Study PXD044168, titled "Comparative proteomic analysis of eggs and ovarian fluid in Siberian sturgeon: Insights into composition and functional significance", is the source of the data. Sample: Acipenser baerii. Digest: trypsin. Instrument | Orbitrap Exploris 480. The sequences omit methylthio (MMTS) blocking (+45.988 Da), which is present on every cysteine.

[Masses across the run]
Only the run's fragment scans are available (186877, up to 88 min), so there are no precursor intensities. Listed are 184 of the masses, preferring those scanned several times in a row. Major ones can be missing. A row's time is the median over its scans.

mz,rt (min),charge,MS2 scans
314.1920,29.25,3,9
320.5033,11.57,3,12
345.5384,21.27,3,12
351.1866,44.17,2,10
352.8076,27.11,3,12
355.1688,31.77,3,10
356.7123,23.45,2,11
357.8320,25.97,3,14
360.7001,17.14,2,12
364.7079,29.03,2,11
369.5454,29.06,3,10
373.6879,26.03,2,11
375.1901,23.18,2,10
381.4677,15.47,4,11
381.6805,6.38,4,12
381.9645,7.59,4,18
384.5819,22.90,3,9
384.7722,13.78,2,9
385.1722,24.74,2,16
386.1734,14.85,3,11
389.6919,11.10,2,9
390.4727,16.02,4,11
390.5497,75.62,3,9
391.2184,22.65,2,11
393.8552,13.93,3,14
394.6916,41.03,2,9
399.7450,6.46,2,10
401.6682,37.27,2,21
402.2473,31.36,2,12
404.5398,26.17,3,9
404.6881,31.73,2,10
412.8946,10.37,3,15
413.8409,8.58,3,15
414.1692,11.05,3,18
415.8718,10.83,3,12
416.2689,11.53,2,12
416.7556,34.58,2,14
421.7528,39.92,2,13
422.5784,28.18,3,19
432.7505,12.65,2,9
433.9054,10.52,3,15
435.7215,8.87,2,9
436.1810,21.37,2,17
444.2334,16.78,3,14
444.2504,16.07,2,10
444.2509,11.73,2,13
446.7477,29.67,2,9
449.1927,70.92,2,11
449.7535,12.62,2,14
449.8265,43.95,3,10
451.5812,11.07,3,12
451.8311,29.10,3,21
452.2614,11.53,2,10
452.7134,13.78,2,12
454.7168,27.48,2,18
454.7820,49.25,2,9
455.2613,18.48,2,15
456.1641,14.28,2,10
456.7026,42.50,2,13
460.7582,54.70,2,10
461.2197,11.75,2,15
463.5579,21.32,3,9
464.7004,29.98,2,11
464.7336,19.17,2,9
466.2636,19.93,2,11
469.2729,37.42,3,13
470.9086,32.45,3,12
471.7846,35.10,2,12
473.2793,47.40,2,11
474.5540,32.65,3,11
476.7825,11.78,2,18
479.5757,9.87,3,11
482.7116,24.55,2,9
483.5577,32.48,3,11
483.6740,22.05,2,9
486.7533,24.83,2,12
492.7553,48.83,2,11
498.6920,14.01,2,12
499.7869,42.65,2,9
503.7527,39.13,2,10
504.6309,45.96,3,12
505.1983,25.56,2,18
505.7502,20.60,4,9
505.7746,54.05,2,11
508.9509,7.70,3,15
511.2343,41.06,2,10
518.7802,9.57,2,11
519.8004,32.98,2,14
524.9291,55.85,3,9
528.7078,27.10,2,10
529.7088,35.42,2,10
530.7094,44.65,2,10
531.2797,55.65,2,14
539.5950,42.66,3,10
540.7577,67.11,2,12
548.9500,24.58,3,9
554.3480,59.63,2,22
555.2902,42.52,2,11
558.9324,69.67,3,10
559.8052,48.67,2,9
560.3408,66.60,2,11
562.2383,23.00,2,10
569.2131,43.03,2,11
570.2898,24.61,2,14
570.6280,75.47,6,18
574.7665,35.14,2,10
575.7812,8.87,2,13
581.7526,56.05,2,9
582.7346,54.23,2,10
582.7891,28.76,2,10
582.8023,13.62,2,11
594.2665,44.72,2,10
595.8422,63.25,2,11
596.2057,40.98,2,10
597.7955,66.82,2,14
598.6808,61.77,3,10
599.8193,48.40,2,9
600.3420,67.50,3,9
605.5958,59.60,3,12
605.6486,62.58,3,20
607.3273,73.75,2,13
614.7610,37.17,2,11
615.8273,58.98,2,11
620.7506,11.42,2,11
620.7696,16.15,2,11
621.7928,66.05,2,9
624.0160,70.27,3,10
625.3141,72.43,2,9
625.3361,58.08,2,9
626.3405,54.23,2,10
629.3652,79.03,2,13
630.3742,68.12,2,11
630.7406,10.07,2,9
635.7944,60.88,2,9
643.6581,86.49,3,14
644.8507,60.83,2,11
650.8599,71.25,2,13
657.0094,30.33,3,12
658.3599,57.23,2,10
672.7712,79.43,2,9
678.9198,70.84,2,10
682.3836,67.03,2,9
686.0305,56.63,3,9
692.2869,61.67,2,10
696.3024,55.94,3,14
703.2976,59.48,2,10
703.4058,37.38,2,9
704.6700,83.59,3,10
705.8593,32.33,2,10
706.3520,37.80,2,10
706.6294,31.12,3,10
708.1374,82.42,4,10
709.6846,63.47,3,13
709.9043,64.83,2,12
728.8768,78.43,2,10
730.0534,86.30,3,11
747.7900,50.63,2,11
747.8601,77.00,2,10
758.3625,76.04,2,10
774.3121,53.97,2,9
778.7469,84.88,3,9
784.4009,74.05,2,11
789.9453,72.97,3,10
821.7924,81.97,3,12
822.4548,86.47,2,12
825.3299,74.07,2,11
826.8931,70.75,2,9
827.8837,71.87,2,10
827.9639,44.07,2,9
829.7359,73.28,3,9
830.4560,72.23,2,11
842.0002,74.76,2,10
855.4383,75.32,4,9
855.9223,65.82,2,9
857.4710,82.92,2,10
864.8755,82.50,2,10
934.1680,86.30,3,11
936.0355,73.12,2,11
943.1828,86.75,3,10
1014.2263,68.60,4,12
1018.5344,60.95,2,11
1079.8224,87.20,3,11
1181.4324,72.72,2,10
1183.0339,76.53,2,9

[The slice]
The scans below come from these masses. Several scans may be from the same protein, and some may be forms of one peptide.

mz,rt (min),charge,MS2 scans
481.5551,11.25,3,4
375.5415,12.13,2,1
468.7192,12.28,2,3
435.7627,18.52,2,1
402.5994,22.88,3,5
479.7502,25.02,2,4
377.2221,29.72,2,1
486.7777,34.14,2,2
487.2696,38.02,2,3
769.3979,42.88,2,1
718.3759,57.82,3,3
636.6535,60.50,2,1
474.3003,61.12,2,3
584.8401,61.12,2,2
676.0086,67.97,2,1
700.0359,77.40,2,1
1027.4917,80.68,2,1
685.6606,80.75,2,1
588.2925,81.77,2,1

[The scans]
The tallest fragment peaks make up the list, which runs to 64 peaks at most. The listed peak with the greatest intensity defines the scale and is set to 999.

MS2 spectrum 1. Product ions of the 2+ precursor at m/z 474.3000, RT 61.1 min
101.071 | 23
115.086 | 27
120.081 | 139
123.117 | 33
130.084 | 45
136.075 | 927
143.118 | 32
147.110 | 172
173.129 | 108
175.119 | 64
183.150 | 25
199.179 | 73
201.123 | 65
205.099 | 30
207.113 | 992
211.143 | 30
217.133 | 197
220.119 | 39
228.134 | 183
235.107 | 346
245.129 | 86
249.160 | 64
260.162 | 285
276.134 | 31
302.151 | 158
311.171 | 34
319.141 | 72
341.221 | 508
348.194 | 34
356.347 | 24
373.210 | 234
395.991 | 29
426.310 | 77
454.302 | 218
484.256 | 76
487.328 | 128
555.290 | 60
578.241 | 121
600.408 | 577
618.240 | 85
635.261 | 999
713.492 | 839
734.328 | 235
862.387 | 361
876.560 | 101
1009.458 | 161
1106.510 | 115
Identified fragments:
a2	207.113
immonium Y	136.075
y6	713.492
y5	600.408
internal ILN	341.221
b2	235.107
internal ILNL	454.302
internal LN	228.134
y1	147.110
y4	487.328
y7	876.560
y1-NH3	130.084
b3	348.194
Putative peptide: AYILNLIK [very strong]

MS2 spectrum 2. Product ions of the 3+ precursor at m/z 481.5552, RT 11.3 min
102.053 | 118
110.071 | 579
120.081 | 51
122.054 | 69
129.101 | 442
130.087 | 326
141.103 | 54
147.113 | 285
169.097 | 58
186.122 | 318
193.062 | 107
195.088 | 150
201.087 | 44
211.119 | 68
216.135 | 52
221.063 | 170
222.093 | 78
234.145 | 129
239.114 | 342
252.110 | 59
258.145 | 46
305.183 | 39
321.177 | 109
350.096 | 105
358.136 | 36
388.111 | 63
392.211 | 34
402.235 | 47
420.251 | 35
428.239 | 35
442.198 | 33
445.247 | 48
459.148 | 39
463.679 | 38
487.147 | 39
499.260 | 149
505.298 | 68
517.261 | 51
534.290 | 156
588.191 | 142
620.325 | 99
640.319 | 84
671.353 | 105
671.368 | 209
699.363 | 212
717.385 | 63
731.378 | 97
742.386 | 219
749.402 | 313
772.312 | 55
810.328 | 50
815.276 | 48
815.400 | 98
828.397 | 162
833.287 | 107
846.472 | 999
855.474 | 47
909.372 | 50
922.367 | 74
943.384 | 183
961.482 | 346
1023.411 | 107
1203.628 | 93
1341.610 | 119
Identified fragments:
immonium H	110.071
y1-H2O	129.101
b2	239.114
y1-NH3	130.087
y1	147.113
y7	742.386
y5	534.290
b5	588.191
y2	234.145
y12	1341.610
y3	321.177
b9	1023.411
y6	671.353
a2	211.119
b3	388.111
b7	772.312
y2-H2O	216.135
y5-NH3	517.261
b8	909.372
y8	855.474
y4-H2O	402.235
internal HCAE	487.147
b4	459.148
y8(2+)	428.239
Putative peptide: THCAEIAHNVSSK [very strong]
Looks chimeric with: NVEDLSASK, 2+, precursor 481.74. Ions: y3 305.183, y4 392.211, y5 505.298, y6 620.325

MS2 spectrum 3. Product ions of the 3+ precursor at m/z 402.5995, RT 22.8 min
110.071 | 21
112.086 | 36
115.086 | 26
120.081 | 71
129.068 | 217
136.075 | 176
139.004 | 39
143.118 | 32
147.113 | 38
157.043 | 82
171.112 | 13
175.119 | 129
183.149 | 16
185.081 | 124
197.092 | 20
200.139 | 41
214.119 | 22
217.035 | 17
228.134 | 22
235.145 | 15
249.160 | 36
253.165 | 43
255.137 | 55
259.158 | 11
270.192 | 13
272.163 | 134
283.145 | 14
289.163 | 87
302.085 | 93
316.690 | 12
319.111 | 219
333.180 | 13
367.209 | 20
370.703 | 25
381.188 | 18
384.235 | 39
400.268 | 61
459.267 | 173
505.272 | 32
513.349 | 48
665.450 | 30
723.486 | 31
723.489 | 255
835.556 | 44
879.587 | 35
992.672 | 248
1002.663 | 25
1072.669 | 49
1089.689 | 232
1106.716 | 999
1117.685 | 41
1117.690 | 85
Identified fragments:
y9	1106.716
y6	723.489
y8	992.672
y9-NH3	1089.689
y1	175.119
y3	400.268
y4	513.349
internal NL-CO	200.139
internal NLR	384.235
immonium R-NH3	112.086
y7	879.587
internal NL	228.134
b2	214.119
b2-NH3	197.092
internal LR	270.192
Putative peptide: VNLRPLIKPR [very strong]

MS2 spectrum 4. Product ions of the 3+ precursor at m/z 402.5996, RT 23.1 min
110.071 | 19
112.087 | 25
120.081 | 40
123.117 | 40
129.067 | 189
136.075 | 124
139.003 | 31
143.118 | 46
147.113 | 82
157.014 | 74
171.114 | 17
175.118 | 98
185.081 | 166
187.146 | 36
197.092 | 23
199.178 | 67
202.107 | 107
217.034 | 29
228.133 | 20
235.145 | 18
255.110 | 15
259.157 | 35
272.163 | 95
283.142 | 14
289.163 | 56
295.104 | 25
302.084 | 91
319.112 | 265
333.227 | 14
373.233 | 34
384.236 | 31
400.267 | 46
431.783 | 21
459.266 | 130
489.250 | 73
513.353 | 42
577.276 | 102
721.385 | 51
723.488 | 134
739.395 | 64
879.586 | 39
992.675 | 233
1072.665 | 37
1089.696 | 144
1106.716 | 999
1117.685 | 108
Same precursor as scan 3 and at about the same time. Recurring here: scan 3's y1, y3, y4, y6, y7, y8 and y9.
Identified fragments:
y9	1106.716
y8	992.675
y9-NH3	1089.696
y6	723.488
y1	175.118
y3	400.267
y4	513.353
y7	879.586
internal NLR	384.236
immonium R-NH3	112.087
b2-NH3	197.092
y7-NH3(2+)	431.783
internal NL	228.133
Putative peptide: VNLRPLIKPR [very strong]

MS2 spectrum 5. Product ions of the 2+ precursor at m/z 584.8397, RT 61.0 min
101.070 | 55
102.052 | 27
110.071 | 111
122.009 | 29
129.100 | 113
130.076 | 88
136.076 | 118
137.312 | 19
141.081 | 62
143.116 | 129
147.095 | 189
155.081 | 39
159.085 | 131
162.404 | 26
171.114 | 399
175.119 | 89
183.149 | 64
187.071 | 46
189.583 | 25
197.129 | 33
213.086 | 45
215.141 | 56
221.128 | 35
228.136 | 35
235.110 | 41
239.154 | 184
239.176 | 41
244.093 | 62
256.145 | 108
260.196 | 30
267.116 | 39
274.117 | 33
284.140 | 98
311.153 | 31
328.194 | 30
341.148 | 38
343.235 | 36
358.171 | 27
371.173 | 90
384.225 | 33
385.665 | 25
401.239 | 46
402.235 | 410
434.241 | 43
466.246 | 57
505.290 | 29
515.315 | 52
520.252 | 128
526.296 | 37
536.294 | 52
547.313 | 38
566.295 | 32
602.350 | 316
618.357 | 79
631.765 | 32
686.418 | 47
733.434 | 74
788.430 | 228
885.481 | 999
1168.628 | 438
Identified fragments:
y8	885.481
y4	402.235
b2	171.114
y6	602.350
y7	788.430
a2	143.116
y1-H2O	129.100
internal PW-CO	256.145
internal PW	284.140
internal PWS	371.173
y5	515.315
y8-H2O(2+)	434.241
y10-H2O(2+)	526.296
internal WS	274.117
y4-H2O	384.225
Putative peptide: VALPWSIPSAK [strong]

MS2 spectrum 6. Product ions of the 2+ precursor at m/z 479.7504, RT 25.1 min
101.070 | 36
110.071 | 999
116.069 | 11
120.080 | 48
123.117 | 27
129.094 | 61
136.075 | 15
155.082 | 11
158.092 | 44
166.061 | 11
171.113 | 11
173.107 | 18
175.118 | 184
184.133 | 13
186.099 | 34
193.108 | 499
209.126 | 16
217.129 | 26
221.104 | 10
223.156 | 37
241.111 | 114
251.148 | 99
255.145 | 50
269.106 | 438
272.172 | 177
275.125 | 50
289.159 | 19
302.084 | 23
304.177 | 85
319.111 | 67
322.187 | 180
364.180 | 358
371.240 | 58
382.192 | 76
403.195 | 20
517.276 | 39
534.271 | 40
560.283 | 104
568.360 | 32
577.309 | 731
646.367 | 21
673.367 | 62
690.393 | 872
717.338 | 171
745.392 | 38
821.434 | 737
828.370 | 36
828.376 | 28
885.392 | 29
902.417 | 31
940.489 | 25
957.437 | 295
Identified fragments:
immonium H	110.071
y6	690.393
y7	821.434
y5	577.309
b2	269.106
b3-H2O	364.180
y1	175.118
y2	322.187
a2	241.111
y5-NH3	560.283
y2-H2O	304.177
b3	382.192
y6-NH3	673.367
immonium F	120.080
y1-NH3	158.092
internal PTGF	403.195
y5(2+)	289.159
Putative peptide: HMLPTGFR [very strong]

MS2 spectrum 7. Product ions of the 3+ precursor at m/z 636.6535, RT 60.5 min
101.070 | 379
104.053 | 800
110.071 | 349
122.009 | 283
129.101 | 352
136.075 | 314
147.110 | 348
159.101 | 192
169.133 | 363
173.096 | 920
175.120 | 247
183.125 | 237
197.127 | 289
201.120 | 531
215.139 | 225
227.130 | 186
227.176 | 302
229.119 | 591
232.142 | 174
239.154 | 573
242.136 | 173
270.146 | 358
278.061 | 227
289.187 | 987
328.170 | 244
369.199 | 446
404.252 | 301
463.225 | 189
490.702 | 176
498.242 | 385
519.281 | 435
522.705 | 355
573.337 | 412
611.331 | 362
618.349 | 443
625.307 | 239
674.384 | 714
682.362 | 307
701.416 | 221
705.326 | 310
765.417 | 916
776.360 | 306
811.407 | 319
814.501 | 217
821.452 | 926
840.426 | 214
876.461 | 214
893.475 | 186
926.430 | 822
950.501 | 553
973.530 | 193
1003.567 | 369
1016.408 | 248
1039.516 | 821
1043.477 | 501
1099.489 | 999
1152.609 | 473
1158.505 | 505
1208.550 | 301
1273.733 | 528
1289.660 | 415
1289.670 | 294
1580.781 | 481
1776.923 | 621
Identified fragments:
y8	926.430
y9	1039.516
immonium M	104.053
y15	1776.923
y13	1580.781
y10	1152.609
y3	369.199
y11	1289.660
y4	498.242
immonium Q	101.070
y5	611.331
immonium H	110.071
y7	811.407
immonium Y	136.075
y6	682.362
y1	175.120
b3	328.170
internal PVYQH	625.307
y14(2+)	840.426
y2	232.142
Putative peptide: MPVYQHLLDEAIEHGR [very strong]

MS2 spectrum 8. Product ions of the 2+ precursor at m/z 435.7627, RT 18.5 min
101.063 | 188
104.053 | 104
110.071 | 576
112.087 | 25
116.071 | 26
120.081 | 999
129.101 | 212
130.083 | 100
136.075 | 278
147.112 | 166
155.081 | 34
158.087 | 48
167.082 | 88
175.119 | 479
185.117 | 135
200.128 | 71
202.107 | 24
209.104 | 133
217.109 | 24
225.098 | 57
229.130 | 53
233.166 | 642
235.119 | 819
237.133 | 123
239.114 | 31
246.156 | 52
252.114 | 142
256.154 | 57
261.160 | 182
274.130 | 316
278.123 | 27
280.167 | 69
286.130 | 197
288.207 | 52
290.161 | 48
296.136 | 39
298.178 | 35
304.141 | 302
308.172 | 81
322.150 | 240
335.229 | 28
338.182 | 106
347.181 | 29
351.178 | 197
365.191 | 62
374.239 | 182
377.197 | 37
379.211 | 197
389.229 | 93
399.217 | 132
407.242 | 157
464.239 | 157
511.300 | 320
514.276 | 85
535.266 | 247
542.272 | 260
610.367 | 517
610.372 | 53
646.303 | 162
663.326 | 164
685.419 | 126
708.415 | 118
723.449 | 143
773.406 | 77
Identified fragments:
immonium F	120.081
a2	233.166
immonium H	110.071
y5	610.367
y4	511.300
y1-H2O	129.101
internal VHN	351.178
y3	374.239
b2	261.160
y1	147.112
y6	723.449
internal HNI	365.191
y4(2+)	256.154
Putative peptide: FLVHNIK [moderate]

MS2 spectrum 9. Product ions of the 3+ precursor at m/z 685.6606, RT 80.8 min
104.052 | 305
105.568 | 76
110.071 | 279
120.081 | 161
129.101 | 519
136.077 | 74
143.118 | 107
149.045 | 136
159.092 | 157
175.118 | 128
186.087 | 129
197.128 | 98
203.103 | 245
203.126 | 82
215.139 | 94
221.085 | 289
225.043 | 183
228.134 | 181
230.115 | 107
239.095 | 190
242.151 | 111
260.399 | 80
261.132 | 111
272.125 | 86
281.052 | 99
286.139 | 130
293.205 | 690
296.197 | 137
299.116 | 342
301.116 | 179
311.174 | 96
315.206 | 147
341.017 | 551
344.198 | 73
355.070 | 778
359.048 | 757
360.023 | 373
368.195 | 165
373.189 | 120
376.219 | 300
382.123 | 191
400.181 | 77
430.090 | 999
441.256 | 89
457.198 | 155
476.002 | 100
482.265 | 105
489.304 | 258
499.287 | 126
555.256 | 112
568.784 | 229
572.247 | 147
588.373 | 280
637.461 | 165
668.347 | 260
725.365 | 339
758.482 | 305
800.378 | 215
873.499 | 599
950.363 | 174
Identified fragments:
y8	873.499
y1-H2O	129.101
immonium M	104.052
y7	758.482
y3	376.219
y5	588.373
y4	489.304
b3	228.134
b9	950.363
a2	143.118
b4-H2O	311.174
Putative peptide: LGGTIDDCEMVDGLVLTQK picked at isotope +2 [strong]

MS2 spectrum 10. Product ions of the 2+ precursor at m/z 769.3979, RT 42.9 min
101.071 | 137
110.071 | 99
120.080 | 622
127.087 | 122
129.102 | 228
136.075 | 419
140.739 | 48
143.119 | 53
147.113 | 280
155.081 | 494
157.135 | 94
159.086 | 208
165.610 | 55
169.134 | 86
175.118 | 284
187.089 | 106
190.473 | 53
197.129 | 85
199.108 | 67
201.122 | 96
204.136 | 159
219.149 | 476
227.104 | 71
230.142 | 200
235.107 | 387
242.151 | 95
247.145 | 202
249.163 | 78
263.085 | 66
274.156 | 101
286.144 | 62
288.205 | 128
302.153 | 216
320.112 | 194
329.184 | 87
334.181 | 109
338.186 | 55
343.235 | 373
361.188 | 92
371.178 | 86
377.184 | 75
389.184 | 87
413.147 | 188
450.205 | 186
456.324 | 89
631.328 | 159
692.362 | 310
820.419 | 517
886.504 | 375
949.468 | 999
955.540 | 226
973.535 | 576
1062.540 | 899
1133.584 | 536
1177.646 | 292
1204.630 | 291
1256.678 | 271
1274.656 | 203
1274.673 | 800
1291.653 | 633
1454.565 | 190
Identified fragments:
y8	949.468
y9	1062.540
y12	1291.653
immonium F	120.080
y10	1133.584
y7	820.419
a2	219.149
internal FS	235.107
y6	692.362
y11	1204.630
y1	175.118
b2	247.145
immonium Q	101.071
y2	288.205
b3	334.181
internal FSAA	377.184
Putative peptide: VFSAALEQSSTELR [very strong]

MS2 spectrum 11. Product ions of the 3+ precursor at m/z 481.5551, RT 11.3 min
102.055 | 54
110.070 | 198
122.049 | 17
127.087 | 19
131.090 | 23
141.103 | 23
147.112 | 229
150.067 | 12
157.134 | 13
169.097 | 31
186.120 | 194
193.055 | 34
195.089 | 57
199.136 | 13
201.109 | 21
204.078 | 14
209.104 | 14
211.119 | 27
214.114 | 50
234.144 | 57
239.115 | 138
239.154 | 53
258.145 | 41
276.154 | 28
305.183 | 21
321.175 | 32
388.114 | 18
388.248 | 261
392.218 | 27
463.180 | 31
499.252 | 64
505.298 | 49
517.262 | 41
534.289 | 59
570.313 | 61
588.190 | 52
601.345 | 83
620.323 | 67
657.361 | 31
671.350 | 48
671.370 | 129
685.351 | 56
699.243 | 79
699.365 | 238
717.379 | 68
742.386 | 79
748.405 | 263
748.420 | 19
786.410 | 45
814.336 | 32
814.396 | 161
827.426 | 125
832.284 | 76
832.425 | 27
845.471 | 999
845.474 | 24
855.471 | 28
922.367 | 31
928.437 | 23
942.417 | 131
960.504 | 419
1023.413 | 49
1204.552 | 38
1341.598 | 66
Same precursor as scan 2 and at about the same time. The peaks in common include that scan's y1, y2, y3, y5, y6, y7, y8 and y12.
Identified fragments:
y1	147.112
immonium H	110.070
b2	239.115
y7	742.386
y12	1341.598
y5	534.289
y2	234.144
immonium E	102.055
b5	588.190
b9	1023.413
y6	671.350
y5-NH3	517.262
y11	1204.552
y3	321.175
y8	855.471
a2	211.119
b3	388.114
Putative peptide: THCAEIAHNVSSK [very strong]
Looks chimeric with: NVEDLSASK, 2+, precursor 481.74. Ions: y3 305.183, y4 392.218, y5 505.298, y6 620.323

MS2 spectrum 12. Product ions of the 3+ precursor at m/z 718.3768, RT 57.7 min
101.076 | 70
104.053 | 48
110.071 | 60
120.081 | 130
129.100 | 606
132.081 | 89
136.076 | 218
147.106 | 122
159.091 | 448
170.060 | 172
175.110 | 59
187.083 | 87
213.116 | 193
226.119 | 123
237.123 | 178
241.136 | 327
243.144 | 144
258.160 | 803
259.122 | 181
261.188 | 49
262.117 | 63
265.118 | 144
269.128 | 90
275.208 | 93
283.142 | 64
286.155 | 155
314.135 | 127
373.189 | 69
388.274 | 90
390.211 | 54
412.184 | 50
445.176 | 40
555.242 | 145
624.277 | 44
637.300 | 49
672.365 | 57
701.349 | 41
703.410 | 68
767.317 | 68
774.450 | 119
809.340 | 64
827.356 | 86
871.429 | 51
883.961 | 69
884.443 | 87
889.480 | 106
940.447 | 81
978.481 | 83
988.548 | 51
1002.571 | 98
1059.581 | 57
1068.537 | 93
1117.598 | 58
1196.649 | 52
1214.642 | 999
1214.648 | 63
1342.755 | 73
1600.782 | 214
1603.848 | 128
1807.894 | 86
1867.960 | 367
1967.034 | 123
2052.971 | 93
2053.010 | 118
Identified fragments:
y10	1214.642
a2	258.160
immonium W	159.091
y15	1867.960
immonium Y	136.076
internal TY-CO	237.123
b2	286.155
internal TY	265.118
internal NK	243.144
immonium F	120.081
y13	1603.848
y16	1967.034
y6	774.450
y7	889.480
y8	1002.571
y2	275.208
y11	1342.755
y14(2+)	883.961
y5	703.410
internal FN	262.117
y9	1117.598
y10-H2O	1196.649
internal TYF	412.184
Putative peptide: WVTYFNKPDIDAWELKK [very strong]

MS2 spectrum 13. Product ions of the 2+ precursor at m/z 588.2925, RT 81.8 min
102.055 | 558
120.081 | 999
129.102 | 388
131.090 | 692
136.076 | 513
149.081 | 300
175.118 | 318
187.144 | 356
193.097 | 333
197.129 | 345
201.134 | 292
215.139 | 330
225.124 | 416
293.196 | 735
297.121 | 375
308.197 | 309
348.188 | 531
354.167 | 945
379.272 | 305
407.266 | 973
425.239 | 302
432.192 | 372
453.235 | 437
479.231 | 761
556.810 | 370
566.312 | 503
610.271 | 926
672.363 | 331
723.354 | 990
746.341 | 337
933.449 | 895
Identified fragments:
y6	723.354
b3	354.167
y5	610.271
y8	933.449
y4	479.231
a1	102.055
y3	348.188
b5	566.312
b4	453.235
b2-H2O	225.124
y1-H2O	129.102
y5-NH3(2+)	297.121
a2	215.139
a4	425.239
Putative peptide: ELE(-h2o)VLMMSNK [moderate]; or E(-h2o)LEVLMMSNK [very weak]
Localization is not certain.

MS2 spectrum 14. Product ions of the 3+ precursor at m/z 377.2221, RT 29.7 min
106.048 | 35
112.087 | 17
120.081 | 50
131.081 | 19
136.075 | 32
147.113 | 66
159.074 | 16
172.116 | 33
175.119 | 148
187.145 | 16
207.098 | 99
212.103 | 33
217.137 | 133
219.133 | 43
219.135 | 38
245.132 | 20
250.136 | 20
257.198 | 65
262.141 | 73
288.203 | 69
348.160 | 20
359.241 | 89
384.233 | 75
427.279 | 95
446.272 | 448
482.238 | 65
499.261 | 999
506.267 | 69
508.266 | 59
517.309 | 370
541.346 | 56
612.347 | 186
Identified fragments:
b4	499.261
y4	446.272
y5	517.309
b5	612.347
y1	175.119
y3	359.241
b3	384.233
y2	288.203
b4-NH3	482.238
b4(2+)	250.136
immonium R-NH3	112.087
Putative peptide: RLNDLASAIR picked at isotope +1 [very strong]

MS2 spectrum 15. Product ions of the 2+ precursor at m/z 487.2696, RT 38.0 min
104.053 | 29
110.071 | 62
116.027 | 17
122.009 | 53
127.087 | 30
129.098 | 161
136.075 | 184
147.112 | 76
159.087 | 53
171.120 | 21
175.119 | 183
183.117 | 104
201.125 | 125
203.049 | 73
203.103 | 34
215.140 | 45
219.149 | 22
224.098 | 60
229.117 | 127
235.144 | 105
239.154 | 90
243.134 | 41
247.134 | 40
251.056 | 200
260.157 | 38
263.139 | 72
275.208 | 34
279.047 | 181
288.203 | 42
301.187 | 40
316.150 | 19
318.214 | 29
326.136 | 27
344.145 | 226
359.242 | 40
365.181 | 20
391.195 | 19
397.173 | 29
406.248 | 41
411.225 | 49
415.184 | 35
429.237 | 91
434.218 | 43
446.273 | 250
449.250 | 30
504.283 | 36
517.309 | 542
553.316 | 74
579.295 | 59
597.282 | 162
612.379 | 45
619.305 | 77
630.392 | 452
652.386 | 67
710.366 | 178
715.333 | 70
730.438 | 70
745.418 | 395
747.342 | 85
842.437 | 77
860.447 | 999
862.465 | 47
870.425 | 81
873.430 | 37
Identified fragments:
y8	860.447
y5	517.309
y6	630.392
y7	745.418
y4	446.273
b3	344.145
y1	175.119
b6-H2O	597.282
b2	229.117
a2	201.125
y8-H2O	842.437
y6-H2O	612.379
y2	288.203
y3	359.242
internal N(deam)DLA	415.184
b3-H2O	326.136
a3	316.150
Putative peptide: LN(deam)DLASAIR [very strong]

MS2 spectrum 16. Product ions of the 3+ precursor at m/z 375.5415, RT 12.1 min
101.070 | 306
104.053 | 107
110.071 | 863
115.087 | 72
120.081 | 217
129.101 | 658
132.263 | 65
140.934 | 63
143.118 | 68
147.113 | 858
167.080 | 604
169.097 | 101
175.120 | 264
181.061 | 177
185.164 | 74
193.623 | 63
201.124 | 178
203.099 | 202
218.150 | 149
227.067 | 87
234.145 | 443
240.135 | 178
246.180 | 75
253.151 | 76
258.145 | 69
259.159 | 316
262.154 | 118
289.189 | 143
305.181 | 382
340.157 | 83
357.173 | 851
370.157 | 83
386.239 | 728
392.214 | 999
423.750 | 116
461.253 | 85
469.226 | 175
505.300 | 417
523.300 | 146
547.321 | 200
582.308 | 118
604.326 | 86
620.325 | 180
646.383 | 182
Identified fragments:
immonium H	110.071
y1	147.113
y4	386.239
y1-H2O	129.101
a1	101.070
internal PAA	240.135
y2-NH3	201.124
b4-H2O	469.226
y2	218.150
y5	523.300
y3	289.189
b5-H2O	582.308
y5(2+)	262.154
y8-NH3(2+)	423.750
immonium M	104.053
b3-H2O	370.157
y4(2+)	193.623
Putative peptide: QMQVLHPAAK picked at isotope +2 [very strong]

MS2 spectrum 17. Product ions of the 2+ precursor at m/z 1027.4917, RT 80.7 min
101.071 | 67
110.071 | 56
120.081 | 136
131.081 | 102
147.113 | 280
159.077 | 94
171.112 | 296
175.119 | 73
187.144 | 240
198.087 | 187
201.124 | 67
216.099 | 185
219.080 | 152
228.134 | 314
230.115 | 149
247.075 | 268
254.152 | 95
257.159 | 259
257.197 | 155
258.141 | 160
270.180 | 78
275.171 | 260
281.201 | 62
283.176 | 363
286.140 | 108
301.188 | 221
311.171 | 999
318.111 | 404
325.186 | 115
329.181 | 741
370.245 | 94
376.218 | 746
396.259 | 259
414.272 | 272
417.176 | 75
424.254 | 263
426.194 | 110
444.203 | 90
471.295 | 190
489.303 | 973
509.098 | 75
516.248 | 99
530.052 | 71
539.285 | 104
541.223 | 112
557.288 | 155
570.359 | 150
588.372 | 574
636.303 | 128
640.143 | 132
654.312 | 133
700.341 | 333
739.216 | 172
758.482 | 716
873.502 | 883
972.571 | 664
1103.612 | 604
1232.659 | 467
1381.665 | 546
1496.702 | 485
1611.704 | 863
Identified fragments:
b4-H2O	311.171
y4	489.303
y8	873.502
y14	1611.704
y3	376.218
b4	329.181
y7	758.482
y9	972.571
y10	1103.612
y5	588.372
y11	1232.659
b3	228.134
b2	171.112
y1	147.113
b5-H2O	424.254
y2	275.171
y2-H2O	257.159
a4	301.188
y4-H2O	471.295
internal GGT-H2O	198.087
internal GGT	216.099
y2-NH3	258.141
b6	557.288
y5-H2O	570.359
internal TQ	230.115
b7-H2O	654.312
internal DGL	286.140
b6-H2O	539.285
internal GT-CO	131.081
internal GT	159.077
internal GLV	270.180
internal DDCE	509.098
immonium Q	101.071
Putative peptide: LGGTIDDCEMVDGLVLTQK picked at isotope +1 [very strong]

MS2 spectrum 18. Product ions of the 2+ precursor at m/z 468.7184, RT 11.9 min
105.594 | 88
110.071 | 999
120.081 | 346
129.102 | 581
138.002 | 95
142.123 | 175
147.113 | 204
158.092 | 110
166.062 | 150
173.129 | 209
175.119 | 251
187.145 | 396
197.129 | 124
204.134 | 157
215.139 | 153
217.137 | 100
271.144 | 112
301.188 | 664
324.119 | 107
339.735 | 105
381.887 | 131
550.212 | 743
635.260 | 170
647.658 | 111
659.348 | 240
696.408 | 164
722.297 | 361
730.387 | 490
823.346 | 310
Identified fragments:
y3	301.188
y1-H2O	129.102
a2	187.145
y7	722.297
y8	823.346
y1	147.113
y6	635.260
y2	204.134
b2	215.139
b2-H2O	197.129
Putative peptide: ITSCANPGK [very strong]

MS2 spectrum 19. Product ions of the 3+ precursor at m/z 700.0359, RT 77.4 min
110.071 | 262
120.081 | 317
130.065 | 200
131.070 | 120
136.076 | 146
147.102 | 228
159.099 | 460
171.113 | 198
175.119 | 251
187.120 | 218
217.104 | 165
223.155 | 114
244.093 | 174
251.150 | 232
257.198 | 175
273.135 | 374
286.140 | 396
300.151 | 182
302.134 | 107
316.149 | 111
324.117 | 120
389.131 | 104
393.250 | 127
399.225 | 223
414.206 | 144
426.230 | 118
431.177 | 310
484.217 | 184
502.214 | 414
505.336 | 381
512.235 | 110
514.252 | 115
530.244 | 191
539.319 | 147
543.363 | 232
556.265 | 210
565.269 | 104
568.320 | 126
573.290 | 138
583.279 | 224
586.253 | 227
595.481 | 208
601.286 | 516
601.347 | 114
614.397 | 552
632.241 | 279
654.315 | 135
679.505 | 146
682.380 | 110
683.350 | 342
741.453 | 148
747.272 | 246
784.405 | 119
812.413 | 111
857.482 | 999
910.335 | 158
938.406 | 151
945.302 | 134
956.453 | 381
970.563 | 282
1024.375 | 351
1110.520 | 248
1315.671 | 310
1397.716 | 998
Identified fragments:
y8	857.482
y14-H2O	1397.716
y6	614.397
b9	956.453
b6	683.350
immonium F	120.081
y9	970.563
immonium H	110.071
y1	175.119
b11-H2O	1110.520
y5	543.363
b2	251.150
internal GDA	244.093
b5	568.320
b7	784.405
b10(2+)	514.252
a2	223.155
internal DTGD	389.131
Putative peptide: HLLGFDTGDATLNEAAAILR [very strong]

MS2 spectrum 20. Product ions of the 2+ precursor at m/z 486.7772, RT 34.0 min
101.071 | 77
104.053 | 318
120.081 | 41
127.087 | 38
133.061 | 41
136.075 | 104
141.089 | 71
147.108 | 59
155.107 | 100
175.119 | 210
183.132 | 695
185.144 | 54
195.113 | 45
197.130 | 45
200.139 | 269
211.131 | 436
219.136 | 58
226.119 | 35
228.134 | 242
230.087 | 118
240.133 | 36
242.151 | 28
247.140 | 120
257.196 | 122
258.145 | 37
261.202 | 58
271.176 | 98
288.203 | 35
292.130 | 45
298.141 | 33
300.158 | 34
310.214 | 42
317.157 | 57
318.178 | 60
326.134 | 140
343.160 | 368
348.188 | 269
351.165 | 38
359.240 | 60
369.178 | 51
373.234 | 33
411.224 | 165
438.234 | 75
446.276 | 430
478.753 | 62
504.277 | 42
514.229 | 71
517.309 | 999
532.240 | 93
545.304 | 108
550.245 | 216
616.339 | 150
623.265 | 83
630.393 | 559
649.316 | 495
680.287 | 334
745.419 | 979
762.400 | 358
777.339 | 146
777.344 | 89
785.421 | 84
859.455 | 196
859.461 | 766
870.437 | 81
Relative to scan 15, the neutral mass is about 0.98 Da lighter. Recurring here: that scan's y1, y2, y3, y4, y5, y6 and y7. Moved by the same mass: scan 15's b2 to 228.134, b3 to 343.160, y8 to 859.461.
Identified fragments:
y5	517.309
y7	745.419
y8	859.461
y6	630.393
y4	446.276
b3	343.160
a2	200.139
b2	228.134
y1	175.119
b3-NH3	326.134
y2-NH3	271.176
b4-H2O	438.234
y3	359.240
y2	288.203
Putative peptide: LNDLASAIR [very strong]

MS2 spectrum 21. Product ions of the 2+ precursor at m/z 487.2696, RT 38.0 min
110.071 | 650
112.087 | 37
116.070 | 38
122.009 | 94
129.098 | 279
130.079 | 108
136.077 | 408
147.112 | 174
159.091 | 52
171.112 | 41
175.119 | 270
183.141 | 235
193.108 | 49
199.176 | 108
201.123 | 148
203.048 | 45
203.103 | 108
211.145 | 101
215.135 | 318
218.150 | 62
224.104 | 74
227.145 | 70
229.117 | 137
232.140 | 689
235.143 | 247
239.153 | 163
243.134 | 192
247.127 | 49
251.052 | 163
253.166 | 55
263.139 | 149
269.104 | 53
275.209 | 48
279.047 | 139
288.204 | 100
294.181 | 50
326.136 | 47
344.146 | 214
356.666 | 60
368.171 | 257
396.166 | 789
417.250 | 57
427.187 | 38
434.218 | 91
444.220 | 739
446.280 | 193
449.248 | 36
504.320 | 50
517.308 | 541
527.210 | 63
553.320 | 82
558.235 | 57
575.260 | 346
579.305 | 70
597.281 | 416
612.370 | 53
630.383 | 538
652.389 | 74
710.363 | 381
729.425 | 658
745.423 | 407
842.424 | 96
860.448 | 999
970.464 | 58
Same precursor as scan 15 and at about the same time. The peaks in common include scan 15's b2, b3, y1, y2, y5, y7 and y8.
Identified fragments:
y8	860.448
y5	517.308
y7	745.423
y1	175.119
b3	344.146
a2	201.123
b2	229.117
y2	288.204
b3-H2O	326.136
immonium R-NH3	112.087
Putative peptide: LN(deam)DLASAIR [very strong]

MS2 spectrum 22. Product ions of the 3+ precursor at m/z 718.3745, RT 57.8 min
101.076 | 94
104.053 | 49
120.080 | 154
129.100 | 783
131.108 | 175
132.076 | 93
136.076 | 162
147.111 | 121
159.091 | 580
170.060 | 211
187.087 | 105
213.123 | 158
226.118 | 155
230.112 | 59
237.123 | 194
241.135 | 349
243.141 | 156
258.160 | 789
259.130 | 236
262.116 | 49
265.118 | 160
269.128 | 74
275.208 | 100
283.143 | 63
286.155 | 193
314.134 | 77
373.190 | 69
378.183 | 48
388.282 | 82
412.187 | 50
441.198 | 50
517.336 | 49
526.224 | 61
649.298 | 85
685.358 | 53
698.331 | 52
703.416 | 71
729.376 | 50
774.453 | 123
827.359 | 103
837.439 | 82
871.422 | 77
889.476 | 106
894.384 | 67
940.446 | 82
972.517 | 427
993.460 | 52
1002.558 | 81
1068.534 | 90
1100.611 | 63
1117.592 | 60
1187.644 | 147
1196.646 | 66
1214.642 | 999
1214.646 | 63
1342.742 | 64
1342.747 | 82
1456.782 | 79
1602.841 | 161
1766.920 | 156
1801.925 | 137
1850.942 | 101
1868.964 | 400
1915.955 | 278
The same precursor as scan 12 and at about the same time. Recurring here: scan 12's y2, y5, y6, y7, y8, y9, y10 and y11.
Identified fragments:
y10	1214.642
a2	258.160
immonium W	159.091
b2	286.155
immonium Y	136.076
y14	1766.920
immonium F	120.080
y6	774.453
y1	147.111
y7	889.476
y15-NH3	1850.942
y2	275.208
y8	1002.558
y12	1456.782
y5	703.416
y11	1342.742
y9	1117.592
internal PDID	441.198
internal TYF	412.187
y4	517.336
Putative peptide: WVTYFNKPDIDAWELKK [very strong]

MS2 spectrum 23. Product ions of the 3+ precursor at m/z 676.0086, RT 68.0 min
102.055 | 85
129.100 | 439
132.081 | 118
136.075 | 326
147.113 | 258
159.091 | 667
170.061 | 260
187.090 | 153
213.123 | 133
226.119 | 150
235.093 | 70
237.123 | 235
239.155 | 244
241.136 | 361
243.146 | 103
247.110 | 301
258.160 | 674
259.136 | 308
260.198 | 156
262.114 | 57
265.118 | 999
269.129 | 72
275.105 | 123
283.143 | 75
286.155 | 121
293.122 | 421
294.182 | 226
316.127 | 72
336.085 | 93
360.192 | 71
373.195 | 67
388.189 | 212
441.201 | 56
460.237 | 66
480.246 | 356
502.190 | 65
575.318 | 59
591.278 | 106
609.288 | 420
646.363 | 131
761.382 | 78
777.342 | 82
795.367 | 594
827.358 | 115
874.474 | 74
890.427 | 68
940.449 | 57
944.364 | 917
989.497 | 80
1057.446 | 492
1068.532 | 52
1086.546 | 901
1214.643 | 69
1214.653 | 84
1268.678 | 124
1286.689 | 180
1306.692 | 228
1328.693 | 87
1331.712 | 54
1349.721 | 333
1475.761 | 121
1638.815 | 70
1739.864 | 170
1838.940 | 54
Identified fragments:
y9	1086.546
a2	258.160
immonium W	159.091
immonium Y	136.075
y1	147.113
y14	1739.864
y2	260.198
y5	646.363
y12	1475.761
b2	286.155
y11	1328.693
immonium E	102.055
y8	989.497
y6	761.382
y7	874.474
y13	1638.815
y10	1214.643
internal DAWE	502.190
y4	575.318
internal PDID	441.201
y15	1838.940
y9-H2O	1068.532
Putative peptide: WVTYFNKPDIDAWELK picked at isotope +1 [very strong]

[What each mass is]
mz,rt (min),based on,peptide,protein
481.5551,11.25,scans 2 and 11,THCAEIAHNVSSK,RPL32
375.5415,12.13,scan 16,QMQVLHPAAK picked at isotope +2,T-complex protein 1 subunit delta (A0A662YM31)
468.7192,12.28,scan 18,ITSCANPGK,T-complex protein 1 subunit delta (A0A662YM31)
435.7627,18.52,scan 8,FLVHNIK (uncertain),"RPL32, if the peptide is right"
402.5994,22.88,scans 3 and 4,VNLRPLIKPR,RPL32
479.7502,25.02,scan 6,HMLPTGFR,RPL32
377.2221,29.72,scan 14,RLNDLASAIR picked at isotope +1,"Cytochrome c oxidase subunit 5A, mitochondrial (A0A444UI00)"
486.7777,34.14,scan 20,LNDLASAIR,"Cytochrome c oxidase subunit 5A, mitochondrial (A0A444UI00)"
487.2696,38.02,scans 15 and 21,LN(deam)DLASAIR,"Cytochrome c oxidase subunit 5A, mitochondrial (A0A444UI00)"
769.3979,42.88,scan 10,VFSAALEQSSTELR,Siae
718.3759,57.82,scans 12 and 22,WVTYFNKPDIDAWELKK,"Cytochrome c oxidase subunit 5A, mitochondrial (A0A444UI00)"
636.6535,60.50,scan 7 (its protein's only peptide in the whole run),MPVYQHLLDEAIEHGR,Transaldolase (A0A444U4F5) (rests on one peptide)
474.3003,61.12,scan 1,AYILNLIK,T-complex protein 1 subunit delta (A0A662YM31)
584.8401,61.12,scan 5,VALPWSIPSAK,Siae
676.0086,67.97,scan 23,WVTYFNKPDIDAWELK picked at isotope +1,"Cytochrome c oxidase subunit 5A, mitochondrial (A0A444UI00)"
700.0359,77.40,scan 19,HLLGFDTGDATLNEAAAILR,Guanine nucleotide-binding protein subunit gamma (A0A444V604)
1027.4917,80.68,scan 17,LGGTIDDCEMVDGLVLTQK picked at isotope +1,T-complex protein 1 subunit delta (A0A662YM31)
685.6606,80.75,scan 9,LGGTIDDCEMVDGLVLTQK picked at isotope +2,T-complex protein 1 subunit delta (A0A662YM31)
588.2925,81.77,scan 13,ELE(-h2o)VLMMSNK (site uncertain),RPL32

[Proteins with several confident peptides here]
- Scans 1, 9, 16, 17 and 18: 4 peptides of T-complex protein 1 subunit delta (EOD39_14253, A0A662YM31, Acipenser ruthenus). These scans cover residues 76-85, 210-228, 277-284 and 372-380 of its 1334 residues.
- Scans 2, 3, 4, 6, 11 and 13: 4 peptides of 60S ribosomal protein L32 (RPL32, A0AAD8D0I6, Acipenser oxyrinchus). These scans cover residues 2-11, 68-75 and 84-106 of its 135 residues. Scan 8 may belong here too.
- Scans 5 and 10: 2 peptides of Sialate O-acetylesterase-like (Siae, A0AAD8CR15, Acipenser oxyrinchus). These scans cover residues 149-162 and 167-177 of its 540 residues.
- Scans 12, 14, 15, 20, 21, 22 and 23: 4 peptides of Cytochrome c oxidase subunit 5A, mitochondrial (EOD39_13682, A0A444UI00, Acipenser ruthenus). These scans cover residues 74-90 and 116-125 of its 168 residues.